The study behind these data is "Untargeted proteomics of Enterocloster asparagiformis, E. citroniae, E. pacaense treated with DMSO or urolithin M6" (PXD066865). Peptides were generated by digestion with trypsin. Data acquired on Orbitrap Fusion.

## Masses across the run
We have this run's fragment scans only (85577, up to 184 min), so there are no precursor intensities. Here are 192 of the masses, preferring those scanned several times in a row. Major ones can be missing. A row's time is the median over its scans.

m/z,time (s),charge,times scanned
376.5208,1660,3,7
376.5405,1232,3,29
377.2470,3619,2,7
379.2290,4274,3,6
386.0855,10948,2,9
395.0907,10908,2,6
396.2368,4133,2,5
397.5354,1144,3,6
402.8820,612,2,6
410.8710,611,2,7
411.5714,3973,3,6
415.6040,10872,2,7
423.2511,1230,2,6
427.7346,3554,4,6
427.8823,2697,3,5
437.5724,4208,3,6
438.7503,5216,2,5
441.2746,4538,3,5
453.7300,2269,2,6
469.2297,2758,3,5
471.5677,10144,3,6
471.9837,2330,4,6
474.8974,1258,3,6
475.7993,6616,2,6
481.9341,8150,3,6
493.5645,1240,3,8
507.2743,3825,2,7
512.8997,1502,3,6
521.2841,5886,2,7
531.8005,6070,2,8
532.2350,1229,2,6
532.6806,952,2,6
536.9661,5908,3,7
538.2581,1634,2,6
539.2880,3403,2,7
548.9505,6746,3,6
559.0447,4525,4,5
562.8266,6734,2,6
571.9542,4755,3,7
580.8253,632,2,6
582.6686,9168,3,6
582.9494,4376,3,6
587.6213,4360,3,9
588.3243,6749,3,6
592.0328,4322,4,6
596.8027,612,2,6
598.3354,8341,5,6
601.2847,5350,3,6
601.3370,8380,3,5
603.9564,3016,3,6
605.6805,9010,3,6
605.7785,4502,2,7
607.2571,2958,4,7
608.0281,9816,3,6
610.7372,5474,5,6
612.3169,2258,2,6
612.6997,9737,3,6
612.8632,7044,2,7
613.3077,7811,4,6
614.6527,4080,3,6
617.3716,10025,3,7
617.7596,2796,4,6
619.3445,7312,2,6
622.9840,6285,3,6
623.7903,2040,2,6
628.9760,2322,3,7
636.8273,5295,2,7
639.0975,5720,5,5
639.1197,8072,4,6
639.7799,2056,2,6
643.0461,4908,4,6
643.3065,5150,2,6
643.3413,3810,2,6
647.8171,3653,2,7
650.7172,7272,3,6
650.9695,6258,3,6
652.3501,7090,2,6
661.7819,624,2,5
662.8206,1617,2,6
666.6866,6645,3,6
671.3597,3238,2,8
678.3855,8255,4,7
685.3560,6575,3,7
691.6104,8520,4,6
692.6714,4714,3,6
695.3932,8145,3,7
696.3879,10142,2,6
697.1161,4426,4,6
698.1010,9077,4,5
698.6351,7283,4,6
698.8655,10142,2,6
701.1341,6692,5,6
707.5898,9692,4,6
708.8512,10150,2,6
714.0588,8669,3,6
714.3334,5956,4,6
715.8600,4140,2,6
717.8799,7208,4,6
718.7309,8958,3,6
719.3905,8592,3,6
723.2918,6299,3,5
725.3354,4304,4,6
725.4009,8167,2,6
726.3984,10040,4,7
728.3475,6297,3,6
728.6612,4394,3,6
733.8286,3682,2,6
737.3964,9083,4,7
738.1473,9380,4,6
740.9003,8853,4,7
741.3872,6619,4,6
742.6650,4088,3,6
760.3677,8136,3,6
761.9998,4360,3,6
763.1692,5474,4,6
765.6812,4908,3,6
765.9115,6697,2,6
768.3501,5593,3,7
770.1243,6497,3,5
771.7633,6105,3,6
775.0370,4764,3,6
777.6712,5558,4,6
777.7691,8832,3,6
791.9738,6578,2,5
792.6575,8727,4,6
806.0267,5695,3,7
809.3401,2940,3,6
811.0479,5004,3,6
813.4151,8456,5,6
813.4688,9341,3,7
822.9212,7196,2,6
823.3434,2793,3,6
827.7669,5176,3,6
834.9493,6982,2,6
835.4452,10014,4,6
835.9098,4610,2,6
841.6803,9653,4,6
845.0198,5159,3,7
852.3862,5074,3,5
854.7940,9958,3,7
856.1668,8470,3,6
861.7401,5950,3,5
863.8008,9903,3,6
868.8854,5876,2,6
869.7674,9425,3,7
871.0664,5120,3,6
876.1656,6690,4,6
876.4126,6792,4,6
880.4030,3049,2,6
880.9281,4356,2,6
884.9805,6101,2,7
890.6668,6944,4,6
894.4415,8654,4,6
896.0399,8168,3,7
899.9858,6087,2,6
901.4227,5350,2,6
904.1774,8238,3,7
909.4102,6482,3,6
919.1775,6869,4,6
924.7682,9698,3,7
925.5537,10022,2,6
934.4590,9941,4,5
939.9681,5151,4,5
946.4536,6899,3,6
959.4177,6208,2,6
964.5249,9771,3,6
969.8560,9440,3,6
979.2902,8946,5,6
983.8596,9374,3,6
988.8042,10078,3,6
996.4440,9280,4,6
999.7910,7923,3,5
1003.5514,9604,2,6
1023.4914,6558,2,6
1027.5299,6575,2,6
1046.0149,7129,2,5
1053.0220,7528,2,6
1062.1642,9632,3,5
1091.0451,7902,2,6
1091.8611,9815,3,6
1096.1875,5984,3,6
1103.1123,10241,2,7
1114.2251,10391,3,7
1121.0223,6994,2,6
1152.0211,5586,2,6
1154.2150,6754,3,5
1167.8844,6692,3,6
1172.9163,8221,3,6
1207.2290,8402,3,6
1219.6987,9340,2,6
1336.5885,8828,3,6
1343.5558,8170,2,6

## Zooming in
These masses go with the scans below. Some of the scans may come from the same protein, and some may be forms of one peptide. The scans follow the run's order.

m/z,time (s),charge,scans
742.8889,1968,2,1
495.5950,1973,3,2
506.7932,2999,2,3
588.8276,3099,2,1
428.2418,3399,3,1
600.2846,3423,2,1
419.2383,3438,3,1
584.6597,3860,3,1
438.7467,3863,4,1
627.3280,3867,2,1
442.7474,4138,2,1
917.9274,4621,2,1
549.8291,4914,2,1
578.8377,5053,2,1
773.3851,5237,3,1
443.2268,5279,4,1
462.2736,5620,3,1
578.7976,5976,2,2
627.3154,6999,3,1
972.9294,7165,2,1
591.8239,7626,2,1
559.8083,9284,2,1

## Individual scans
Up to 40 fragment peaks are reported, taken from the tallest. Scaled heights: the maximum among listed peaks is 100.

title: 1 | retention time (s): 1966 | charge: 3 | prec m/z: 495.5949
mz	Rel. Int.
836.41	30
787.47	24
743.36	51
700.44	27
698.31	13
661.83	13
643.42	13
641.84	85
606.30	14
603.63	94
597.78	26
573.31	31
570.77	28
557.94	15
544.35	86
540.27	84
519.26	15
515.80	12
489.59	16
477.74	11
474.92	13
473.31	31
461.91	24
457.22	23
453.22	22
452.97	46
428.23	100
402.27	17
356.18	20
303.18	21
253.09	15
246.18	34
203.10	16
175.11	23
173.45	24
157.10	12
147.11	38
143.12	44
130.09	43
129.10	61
Peptide call: TTHDDKSGVAAGVVK (secure, 99%)
Assignments:
y1 147.11
y2 246.18
y4 402.27
y5 473.31
y6 544.35
y7 643.42
y8 700.44
y9 787.47
y11^2+ 515.80
y12^2+ 573.31
y13^2+ 641.84
y13^3+ 428.23
y14^3+ 461.91
b2 203.10
b6 698.31
b12^2+ 570.77
y1-H2O 129.10
y1-NH3 130.09
a2 175.11
prec-H2O^3+ 489.59
int(GV) 157.10
int(HD) 253.09

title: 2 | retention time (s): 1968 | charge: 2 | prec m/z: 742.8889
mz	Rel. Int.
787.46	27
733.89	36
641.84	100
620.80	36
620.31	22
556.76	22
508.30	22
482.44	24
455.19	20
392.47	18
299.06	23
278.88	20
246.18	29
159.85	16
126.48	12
Same neutral mass as scan 1, at another charge and at about the same time. The peaks in common include scan 1's y2, y9 and y13^2+.
Peptide call: TTHDDKSGVAAGVVK (probable, 90%)
Assignments:
y2 246.18
y9 787.46
y13^2+ 641.84
b4 455.19
b13^2+ 620.31
prec-H2O^2+ 733.89

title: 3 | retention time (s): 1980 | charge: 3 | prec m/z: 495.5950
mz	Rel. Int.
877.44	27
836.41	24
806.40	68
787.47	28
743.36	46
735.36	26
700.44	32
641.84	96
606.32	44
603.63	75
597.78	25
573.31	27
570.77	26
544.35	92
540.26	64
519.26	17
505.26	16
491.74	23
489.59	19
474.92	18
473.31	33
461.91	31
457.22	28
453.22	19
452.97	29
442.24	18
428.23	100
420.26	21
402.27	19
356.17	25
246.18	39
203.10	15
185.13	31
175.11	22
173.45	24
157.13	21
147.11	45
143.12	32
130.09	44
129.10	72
The same neutral mass as scan 2, at another charge and at about the same time. Recurring here: scan 2's y2, y9 and y13^2+.
Peptide call: TTHDDKSGVAAGVVK (secure, 99%)
Assignments:
y1 147.11
y2 246.18
y4 402.27
y5 473.31
y6 544.35
y8 700.44
y9 787.47
y12^2+ 573.31
y13^2+ 641.84
y13^3+ 428.23
y14^3+ 461.91
b2 203.10
b12^2+ 570.77
y1-H2O 129.10
y1-NH3 130.09
a2 175.11
prec-H2O^3+ 489.59

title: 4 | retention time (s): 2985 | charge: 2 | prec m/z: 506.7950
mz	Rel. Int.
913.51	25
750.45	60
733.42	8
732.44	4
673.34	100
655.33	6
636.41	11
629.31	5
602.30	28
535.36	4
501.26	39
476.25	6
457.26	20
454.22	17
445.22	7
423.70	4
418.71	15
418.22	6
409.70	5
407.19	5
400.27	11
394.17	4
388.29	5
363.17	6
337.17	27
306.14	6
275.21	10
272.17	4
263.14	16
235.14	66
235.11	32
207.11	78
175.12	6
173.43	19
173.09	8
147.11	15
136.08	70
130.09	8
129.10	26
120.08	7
Peptide call: VYNTFIKK (secure, 99%)
Assignments:
y1 147.11
y2 275.21
y3 388.29
y4 535.36
y5 636.41
y6 750.45
y7 913.51
y7^2+ 457.26
b2 263.14
y1-H2O 129.10
y1-NH3 130.09
y6-H2O 732.44
y6-NH3 733.42
a2 235.14
int(NTF) 363.17
int(NTFI) 476.25
immonium F 120.08
immonium Y 136.08

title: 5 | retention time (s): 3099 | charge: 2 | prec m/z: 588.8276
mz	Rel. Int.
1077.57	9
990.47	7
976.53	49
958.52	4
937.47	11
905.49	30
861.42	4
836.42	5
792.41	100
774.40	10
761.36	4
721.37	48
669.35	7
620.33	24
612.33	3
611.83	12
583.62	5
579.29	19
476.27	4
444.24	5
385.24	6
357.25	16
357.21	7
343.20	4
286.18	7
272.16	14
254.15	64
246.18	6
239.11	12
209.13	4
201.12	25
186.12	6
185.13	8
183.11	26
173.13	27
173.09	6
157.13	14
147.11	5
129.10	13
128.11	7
Peptide call: VTAIATGSTEVK (secure, 99%)
Assignments:
y1 147.11
y2 246.18
y4 476.27
y6 620.33
y7 721.37
y8 792.41
y9 905.49
y10 976.53
y11 1077.57
b2 201.12
b3 272.16
b4 385.24
y1-H2O 129.10
y3-H2O 357.21
y8-H2O 774.40
y9-H2O^2+ 444.24
y10-H2O 958.52
b2-H2O 183.11
b3-H2O 254.15
a2 173.13
a4 357.25
int(AI-CO) 157.13
int(TA) 173.09
int(AI) 185.13
int(TAI) 286.18
int(IATG) 343.20

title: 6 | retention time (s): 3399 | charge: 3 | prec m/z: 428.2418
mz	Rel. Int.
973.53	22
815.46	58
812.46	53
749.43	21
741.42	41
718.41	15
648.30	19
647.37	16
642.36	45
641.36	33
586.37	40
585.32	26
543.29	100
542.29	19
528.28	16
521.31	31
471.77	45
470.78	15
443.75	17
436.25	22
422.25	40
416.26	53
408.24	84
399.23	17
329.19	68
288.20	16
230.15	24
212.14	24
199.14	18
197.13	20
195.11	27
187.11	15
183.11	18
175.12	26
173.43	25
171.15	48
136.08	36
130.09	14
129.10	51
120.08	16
Peptide call: INDKAVVDVGPR (secure, 99%)
Assignments:
y1 175.12
y3 329.19
y5 543.29
y6 642.36
y7 741.42
y8 812.46
y9^2+ 470.78
y11^2+ 585.32
b5 542.29
b6 641.36

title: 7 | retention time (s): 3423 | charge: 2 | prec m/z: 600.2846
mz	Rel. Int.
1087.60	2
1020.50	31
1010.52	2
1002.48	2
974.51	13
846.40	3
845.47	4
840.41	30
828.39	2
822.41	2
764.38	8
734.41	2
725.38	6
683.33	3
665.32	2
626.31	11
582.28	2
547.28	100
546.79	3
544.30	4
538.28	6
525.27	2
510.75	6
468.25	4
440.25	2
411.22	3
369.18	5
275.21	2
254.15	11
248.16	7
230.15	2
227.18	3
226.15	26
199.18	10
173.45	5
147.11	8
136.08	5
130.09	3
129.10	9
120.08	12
Peptide call: [Acetyl]-M[Oxidation]GIDVGGTYTK (secure, 99%)
Assignments:
y1 147.11
y2 248.16
y3 411.22
y6 626.31
y7 725.38
y8 840.41
y10 1010.52
y1-H2O 129.10
y1-NH3 130.09
y2-H2O 230.15
y8-H2O 822.41
y9-H2O^2+ 468.25
immonium Y 136.08

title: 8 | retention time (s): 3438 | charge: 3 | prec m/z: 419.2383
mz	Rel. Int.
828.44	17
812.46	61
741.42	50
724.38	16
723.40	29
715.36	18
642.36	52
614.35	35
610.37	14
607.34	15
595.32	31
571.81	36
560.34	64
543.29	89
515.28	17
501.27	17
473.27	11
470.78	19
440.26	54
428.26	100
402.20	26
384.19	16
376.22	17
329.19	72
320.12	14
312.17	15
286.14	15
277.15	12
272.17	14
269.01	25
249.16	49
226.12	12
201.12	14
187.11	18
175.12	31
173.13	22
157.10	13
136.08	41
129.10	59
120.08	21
Peptide call: ISDKAVVDVGPR (secure, 99%)
Assignments:
y1 175.12
y2 272.17
y3 329.19
y4 428.26
y5 543.29
y6 642.36
y7 741.42
y8 812.46
y9^2+ 470.78
y11^2+ 571.81
b2 201.12
b5 515.28
b6 614.35
b8 828.44
y3-NH3 312.17
a2 173.13
int(VG-CO) 129.10
int(VG) 157.10
int(SDKA) 402.20

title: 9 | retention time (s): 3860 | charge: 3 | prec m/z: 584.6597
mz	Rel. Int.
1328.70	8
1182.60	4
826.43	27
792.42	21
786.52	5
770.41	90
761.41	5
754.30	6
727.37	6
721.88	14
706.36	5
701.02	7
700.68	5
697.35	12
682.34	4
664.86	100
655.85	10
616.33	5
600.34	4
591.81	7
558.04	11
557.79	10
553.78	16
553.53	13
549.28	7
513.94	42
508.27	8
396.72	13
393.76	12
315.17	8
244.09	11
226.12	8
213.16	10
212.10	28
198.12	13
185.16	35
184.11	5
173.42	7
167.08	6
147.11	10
Peptide call: VIPNPSQDDIRELKK (probable, 90%)
Assignments:
y1 147.11
y6 786.52
y6^2+ 393.76
y10^2+ 616.33
y11 1328.70
y11^2+ 664.86
y12^2+ 721.88
y13^2+ 770.41
y13^3+ 513.94
b2 213.16
y11-H2O^2+ 655.85
y13-H2O^2+ 761.41
a2 185.16
int(PN-CO) 184.11
int(PN) 212.10
int(QD) 244.09

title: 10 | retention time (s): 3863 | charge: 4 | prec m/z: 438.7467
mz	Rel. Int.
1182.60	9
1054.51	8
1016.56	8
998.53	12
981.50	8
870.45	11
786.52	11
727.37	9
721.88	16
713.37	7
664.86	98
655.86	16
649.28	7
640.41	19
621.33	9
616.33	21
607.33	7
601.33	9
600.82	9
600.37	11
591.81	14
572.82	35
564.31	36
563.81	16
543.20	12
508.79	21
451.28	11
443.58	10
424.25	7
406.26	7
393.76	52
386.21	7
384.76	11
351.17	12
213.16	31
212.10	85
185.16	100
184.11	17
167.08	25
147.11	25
Same neutral mass as scan 9, at another charge and at about the same time. Shared peaks include that scan's b2, y1, y6, y6^2+, y10^2+, y11^2+ and y12^2+.
Peptide call: VIPNPSQDDIRELKK (secure, 99%)
Assignments:
y1 147.11
y6 786.52
y6^2+ 393.76
y7^2+ 451.28
y8^2+ 508.79
y9^2+ 572.82
y10^2+ 616.33
y11^2+ 664.86
y11^3+ 443.58
y12^2+ 721.88
b2 213.16
b4 424.25
y6-H2O^2+ 384.76
y9-H2O^2+ 563.81
y9-NH3^2+ 564.31
y10-H2O^2+ 607.33
y11-H2O^2+ 655.86
y12-NH3^2+ 713.37
a2 185.16
int(PN-CO) 184.11
int(PN) 212.10
int(PSQDD) 543.20

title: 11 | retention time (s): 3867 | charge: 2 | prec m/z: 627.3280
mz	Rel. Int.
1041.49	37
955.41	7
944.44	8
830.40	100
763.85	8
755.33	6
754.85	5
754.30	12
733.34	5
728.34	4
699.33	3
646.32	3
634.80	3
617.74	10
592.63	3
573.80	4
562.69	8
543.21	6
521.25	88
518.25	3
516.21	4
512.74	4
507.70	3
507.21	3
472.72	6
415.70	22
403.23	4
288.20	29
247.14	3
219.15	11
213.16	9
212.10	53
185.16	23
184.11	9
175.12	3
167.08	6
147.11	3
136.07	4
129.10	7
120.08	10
Against scan 9, the neutral mass is about 498.32 Da lighter. The peaks in common include that scan's b2. Shifted by that mass, divided by the ion's charge: scan 9's y6 to 288.20 (y2 here), y11 to 830.40 (y7 here), y11^2+ to 415.70 (y7^2+ here), y12^2+ to 472.72 (y8^2+ here), y13^2+ to 521.25 (y9^2+ here).
Peptide call: VIPNPSQDDIR (secure, 99%)
Assignments:
y1 175.12
y2 288.20
y3 403.23
y4 518.25
y5 646.32
y6 733.34
y7 830.40
y7^2+ 415.70
y8 944.44
y8^2+ 472.72
y9 1041.49
y9^2+ 521.25
b2 213.16
y9-NH3^2+ 512.74
a2 185.16
int(PN-CO) 184.11
int(PN) 212.10
int(PSQDD) 543.21

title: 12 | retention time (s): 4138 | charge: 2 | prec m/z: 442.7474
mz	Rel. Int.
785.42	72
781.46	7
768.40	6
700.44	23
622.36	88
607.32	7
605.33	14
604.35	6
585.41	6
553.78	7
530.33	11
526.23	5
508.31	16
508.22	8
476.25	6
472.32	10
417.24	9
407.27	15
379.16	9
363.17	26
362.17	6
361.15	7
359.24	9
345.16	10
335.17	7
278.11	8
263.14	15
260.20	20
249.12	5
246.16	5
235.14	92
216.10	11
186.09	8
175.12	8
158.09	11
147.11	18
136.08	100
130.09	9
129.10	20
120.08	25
Compared with scan 4, the neutral mass is about 128.10 Da lighter. The peaks in common include scan 4's b2 and y1. Shifted by that mass: scan 4's y3 to 260.20 (y2 here), y4 to 407.27 (y3 here), y5 to 508.31 (y4 here), y6 to 622.36 (y5 here), y7 to 785.42 (y6 here).
Peptide call: VYNTFIK (secure, 99%)
Assignments:
y1 147.11
y2 260.20
y3 407.27
y4 508.31
y5 622.36
y6 785.42
b2 263.14
y1-H2O 129.10
y1-NH3 130.09
y5-H2O 604.35
y5-NH3 605.33
y6-NH3 768.40
a2 235.14
int(NT) 216.10
int(TF) 249.12
int(YN) 278.11
int(NTF-H2O) 345.16
int(YNT-H2O) 361.15
int(NTF) 363.17
int(YNT) 379.16
int(NTFI) 476.25
int(YNTF) 526.23
immonium F 120.08
immonium Y 136.08

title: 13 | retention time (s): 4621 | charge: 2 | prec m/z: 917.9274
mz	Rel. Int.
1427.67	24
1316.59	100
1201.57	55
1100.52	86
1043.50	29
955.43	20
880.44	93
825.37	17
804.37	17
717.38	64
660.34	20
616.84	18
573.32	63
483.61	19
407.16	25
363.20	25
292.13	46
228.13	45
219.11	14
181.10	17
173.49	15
Peptide call: AGVYQDTGYYGSPETVK (secure, 99%)
Assignments:
y5 573.32
y6 660.34
y7 717.38
y8 880.44
y9 1043.50
y10 1100.52
y11 1201.57
y12 1316.59
y14^2+ 804.37
b3 228.13
b9 955.43
int(YQ) 292.13
int(YQD) 407.16

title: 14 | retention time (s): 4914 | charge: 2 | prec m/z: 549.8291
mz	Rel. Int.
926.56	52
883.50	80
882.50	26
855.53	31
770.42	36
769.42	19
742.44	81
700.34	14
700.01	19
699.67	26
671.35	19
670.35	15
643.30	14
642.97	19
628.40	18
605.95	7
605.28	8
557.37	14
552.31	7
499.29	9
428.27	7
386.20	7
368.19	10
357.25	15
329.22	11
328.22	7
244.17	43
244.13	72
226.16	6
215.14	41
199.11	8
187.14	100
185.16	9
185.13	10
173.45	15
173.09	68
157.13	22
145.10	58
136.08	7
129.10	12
Peptide call: TAAINASILPK (secure, 98%)
Assignments:
y2 244.17
y3 357.25
y5 557.37
y6 628.40
y7 742.44
y8 855.53
y8^2+ 428.27
y9 926.56
b2 173.09
b3 244.13
y1-H2O 129.10
y2-H2O 226.16
a2 145.10
int(AI-CO) 157.13
int(AI) 185.13
int(INAS) 386.20

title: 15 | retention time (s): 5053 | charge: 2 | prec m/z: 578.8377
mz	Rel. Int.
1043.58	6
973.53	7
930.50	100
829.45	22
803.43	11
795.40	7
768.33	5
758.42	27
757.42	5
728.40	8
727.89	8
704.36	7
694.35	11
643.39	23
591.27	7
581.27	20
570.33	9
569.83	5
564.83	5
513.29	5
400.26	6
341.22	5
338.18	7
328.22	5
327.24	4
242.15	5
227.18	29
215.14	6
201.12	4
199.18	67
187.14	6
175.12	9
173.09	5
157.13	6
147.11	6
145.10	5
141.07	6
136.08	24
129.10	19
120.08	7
Peptide call: IITADGNLLAR (secure, 99%)
Assignments:
y1 175.12
y6 643.39
y7 758.42
y8 829.45
y9 930.50
y10 1043.58
b2 227.18
b3 328.22
y10-H2O^2+ 513.29
a2 199.18
prec-H2O^2+ 569.83
int(TA-CO) 145.10
int(TA) 173.09
int(IT-CO) 187.14
int(IT) 215.14
int(NLL) 341.22

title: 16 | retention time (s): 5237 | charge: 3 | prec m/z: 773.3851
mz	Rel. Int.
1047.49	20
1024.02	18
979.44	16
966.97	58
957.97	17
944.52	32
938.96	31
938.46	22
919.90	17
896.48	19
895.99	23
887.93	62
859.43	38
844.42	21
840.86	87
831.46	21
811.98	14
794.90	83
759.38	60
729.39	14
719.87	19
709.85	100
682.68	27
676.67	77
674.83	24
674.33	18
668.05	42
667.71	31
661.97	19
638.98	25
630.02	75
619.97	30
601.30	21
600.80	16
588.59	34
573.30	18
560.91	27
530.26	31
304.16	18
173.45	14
Peptide call: no reliable match

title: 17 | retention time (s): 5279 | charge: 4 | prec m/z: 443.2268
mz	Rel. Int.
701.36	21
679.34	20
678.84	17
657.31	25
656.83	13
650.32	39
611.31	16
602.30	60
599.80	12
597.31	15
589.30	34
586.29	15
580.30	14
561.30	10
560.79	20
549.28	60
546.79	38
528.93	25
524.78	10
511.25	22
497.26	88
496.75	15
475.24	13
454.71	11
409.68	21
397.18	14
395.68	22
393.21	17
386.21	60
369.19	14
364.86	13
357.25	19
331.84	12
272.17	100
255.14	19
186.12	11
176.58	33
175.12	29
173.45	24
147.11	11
Peptide call: unassigned

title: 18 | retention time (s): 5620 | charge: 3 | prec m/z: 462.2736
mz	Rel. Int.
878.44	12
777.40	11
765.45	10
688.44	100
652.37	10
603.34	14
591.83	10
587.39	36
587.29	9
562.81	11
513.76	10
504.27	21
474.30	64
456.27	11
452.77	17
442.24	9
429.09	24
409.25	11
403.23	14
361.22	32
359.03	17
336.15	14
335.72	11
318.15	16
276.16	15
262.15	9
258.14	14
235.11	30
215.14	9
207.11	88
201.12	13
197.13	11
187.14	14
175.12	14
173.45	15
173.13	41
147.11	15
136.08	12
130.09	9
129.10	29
Peptide call: QLALKDIVLDEK (probable, 90%)
Assignments:
y1 147.11
y2 276.16
y4 504.27
y5 603.34
y1-H2O 129.10
y1-NH3 130.09
y2-H2O 258.14
b4-NH3 409.25
b6-NH3 652.37
b7-NH3 765.45
prec-H2O^3+ 456.27

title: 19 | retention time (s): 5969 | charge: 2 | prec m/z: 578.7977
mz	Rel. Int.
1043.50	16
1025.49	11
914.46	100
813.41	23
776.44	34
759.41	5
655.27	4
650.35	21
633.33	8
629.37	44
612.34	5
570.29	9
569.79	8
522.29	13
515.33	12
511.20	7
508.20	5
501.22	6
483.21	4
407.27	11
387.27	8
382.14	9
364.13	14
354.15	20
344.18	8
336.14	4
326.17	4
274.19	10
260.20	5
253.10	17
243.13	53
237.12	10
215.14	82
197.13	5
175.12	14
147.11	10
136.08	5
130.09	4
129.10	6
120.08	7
Peptide call: LETYQDFLK (secure, 99%)
Assignments:
y1 147.11
y2 260.20
y3 407.27
y4 522.29
y5 650.35
y6 813.41
y7 914.46
y8 1043.50
b2 243.13
b3 344.18
y1-H2O 129.10
y1-NH3 130.09
y5-NH3 633.33
y8-H2O 1025.49
b3-H2O 326.17
a2 215.14
prec-H2O^2+ 569.79
int(TYQD) 508.20
immonium F 120.08
immonium Y 136.08
prec-H2O^2+ 13C 570.29

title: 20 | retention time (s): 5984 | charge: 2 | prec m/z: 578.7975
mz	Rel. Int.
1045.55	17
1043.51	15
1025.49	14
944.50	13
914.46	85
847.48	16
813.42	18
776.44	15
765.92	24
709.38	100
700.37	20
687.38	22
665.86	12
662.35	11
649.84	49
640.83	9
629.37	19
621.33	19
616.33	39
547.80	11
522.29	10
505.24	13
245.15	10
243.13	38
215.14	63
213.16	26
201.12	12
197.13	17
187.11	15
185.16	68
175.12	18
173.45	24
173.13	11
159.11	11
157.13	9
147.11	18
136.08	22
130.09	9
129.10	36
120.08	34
Same precursor as scan 19 and at about the same time. Shared peaks include that scan's b2, y1, y4, y6, y7 and y8.
Peptide call: LETYQDFLK (secure, 99%)
Assignments:
y1 147.11
y4 522.29
y6 813.42
y7 914.46
y8 1043.51
b2 243.13
y1-H2O 129.10
y1-NH3 130.09
y8-H2O 1025.49
a2 215.14
immonium F 120.08
immonium Y 136.08

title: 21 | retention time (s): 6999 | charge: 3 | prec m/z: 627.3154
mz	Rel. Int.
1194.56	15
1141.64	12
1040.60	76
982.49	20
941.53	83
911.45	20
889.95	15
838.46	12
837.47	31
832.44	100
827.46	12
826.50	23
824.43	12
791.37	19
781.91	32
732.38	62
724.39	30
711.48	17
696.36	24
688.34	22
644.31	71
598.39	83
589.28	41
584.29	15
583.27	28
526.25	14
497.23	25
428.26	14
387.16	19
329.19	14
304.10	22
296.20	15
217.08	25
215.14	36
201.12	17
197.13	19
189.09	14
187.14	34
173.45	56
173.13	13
Peptide call: TDTVIRPDFFVC[+58.0055]VGPR (uncertain, 45%); TDTVLRPDFFVC[+58.0055]VGPR (uncertain, 45%)
Assignments for the first candidate:
y3 329.19
y4 428.26
y5 589.28
y6 688.34
y8 982.49
y10 1194.56
y12^2+ 732.38
y13^2+ 781.91
y14^2+ 832.44
y15^2+ 889.95
b2 217.08
a2 189.09
Likely co-fragmented peptide: LTVDDIPGILAK [z=2] - b2 215.14, y6 598.39, y7 711.48, y8 826.50, y9 941.53, y10 1040.60, y11 1141.64

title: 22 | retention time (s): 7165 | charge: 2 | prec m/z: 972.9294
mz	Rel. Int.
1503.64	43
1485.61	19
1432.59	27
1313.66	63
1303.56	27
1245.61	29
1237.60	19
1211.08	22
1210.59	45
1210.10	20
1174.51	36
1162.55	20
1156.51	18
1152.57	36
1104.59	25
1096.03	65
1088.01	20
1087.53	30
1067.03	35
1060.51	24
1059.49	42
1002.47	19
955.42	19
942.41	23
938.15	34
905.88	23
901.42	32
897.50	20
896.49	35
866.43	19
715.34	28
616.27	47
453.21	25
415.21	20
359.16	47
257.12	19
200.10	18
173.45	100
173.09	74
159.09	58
Peptide call: no reliable match

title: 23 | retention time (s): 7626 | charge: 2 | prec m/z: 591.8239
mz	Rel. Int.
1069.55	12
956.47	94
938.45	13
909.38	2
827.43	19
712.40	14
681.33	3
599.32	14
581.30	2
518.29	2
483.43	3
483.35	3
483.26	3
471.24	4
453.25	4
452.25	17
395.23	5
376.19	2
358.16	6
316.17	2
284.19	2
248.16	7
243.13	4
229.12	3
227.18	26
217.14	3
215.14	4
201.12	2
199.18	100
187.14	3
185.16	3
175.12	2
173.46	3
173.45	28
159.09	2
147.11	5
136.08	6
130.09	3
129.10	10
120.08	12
Peptide call: LIEDLFGFTK (secure, 99%)
Assignments:
y1 147.11
y2 248.16
y3 395.23
y4 452.25
y5 599.32
y6 712.40
y7 827.43
y8 956.47
y9 1069.55
b2 227.18
b4 471.24
y1-H2O 129.10
y1-NH3 130.09
y8-H2O 938.45
a2 199.18
int(DL-CO) 201.12
int(IE-CO) 215.14
int(DL) 229.12
int(IE) 243.13
int(IED) 358.16
int(DLF) 376.19
immonium F 120.08

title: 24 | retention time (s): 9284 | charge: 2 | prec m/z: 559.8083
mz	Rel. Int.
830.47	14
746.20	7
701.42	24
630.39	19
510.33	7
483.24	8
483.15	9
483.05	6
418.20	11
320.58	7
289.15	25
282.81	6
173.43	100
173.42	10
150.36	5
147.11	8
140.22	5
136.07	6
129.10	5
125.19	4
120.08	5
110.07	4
Peptide call: no confident match

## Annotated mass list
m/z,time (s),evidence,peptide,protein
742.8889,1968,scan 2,TTHDDKSGVAAGVVK,Hydantoinase/oxoprolinase family protein (A0ABV1D6X5)
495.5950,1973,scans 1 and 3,TTHDDKSGVAAGVVK,Hydantoinase/oxoprolinase family protein (A0ABV1D6X5)
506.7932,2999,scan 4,VYNTFIKK,Hydantoinase/oxoprolinase family protein (A0ABV1D6X5)
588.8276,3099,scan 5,VTAIATGSTEVK,Hydantoinase/oxoprolinase family protein (A0ABV1D6X5)
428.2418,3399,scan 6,INDKAVVDVGPR,Hydantoinase/oxoprolinase family protein (A0ABV1D6X5)
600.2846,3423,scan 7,[Acetyl]-M[Oxidation]GIDVGGTYTK,Hydantoinase/oxoprolinase family protein (A0ABV1D6X5)
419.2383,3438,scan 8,ISDKAVVDVGPR,a variant or close relative of Hydantoinase/oxoprolinase family protein (A0ABV1D6X5)
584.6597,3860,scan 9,VIPNPSQDDIRELKK,Hydantoinase/oxoprolinase family protein (A0ABV1D6X5)
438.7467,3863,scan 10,VIPNPSQDDIRELKK,Hydantoinase/oxoprolinase family protein (A0ABV1D6X5)
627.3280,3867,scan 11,VIPNPSQDDIR,Hydantoinase/oxoprolinase family protein (A0ABV1D6X5)
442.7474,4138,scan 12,VYNTFIK,Hydantoinase/oxoprolinase family protein (A0ABV1D6X5)
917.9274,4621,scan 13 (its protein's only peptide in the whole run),AGVYQDTGYYGSPETVK,SsuA/THI5-like domain-containing protein (C0DAS6) (rests on one peptide)
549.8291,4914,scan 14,TAAINASILPK,Hydantoinase/oxoprolinase family protein (A0ABV1D6X5)
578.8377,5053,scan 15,IITADGNLLAR,histidine kinase (A0A3E2VE09)
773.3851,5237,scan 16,unassigned,-
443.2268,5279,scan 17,unassigned,-
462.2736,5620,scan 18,QLALKDIVLDEK,Hydantoinase/oxoprolinase family protein (A0ABV1D6X5)
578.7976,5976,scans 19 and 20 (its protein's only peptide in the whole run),LETYQDFLK,Thiamine pyrophosphate-dependent enzyme (A0ABV1D6K8) (rests on one peptide)
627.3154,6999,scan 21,TDTVIRPDFFVC[+58.0055]VGPR (I or L uncertain),Hydantoinase/oxoprolinase family protein (A0ABV1D6X5)
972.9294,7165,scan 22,unassigned,-
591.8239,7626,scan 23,LIEDLFGFTK,histidine kinase (A0A3E2VE09)
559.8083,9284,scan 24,unassigned,-

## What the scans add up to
- Scans 1, 2, 3, 4, 5, 6, 7, 8, 9, 10, 11, 12, 14, 18 and 21: 12 peptides of Hydantoinase/oxoprolinase family protein (WMQ36_07655, A0ABV1D6X5, Enterocloster hominis) or of its close relatives.
- Scans 15 and 23: 2 peptides of histidine kinase (GPL26_28960, A0A3E2VE09, Enterocloster citroniae). These scans cover residues 197-206 and 253-263 of its 378 residues.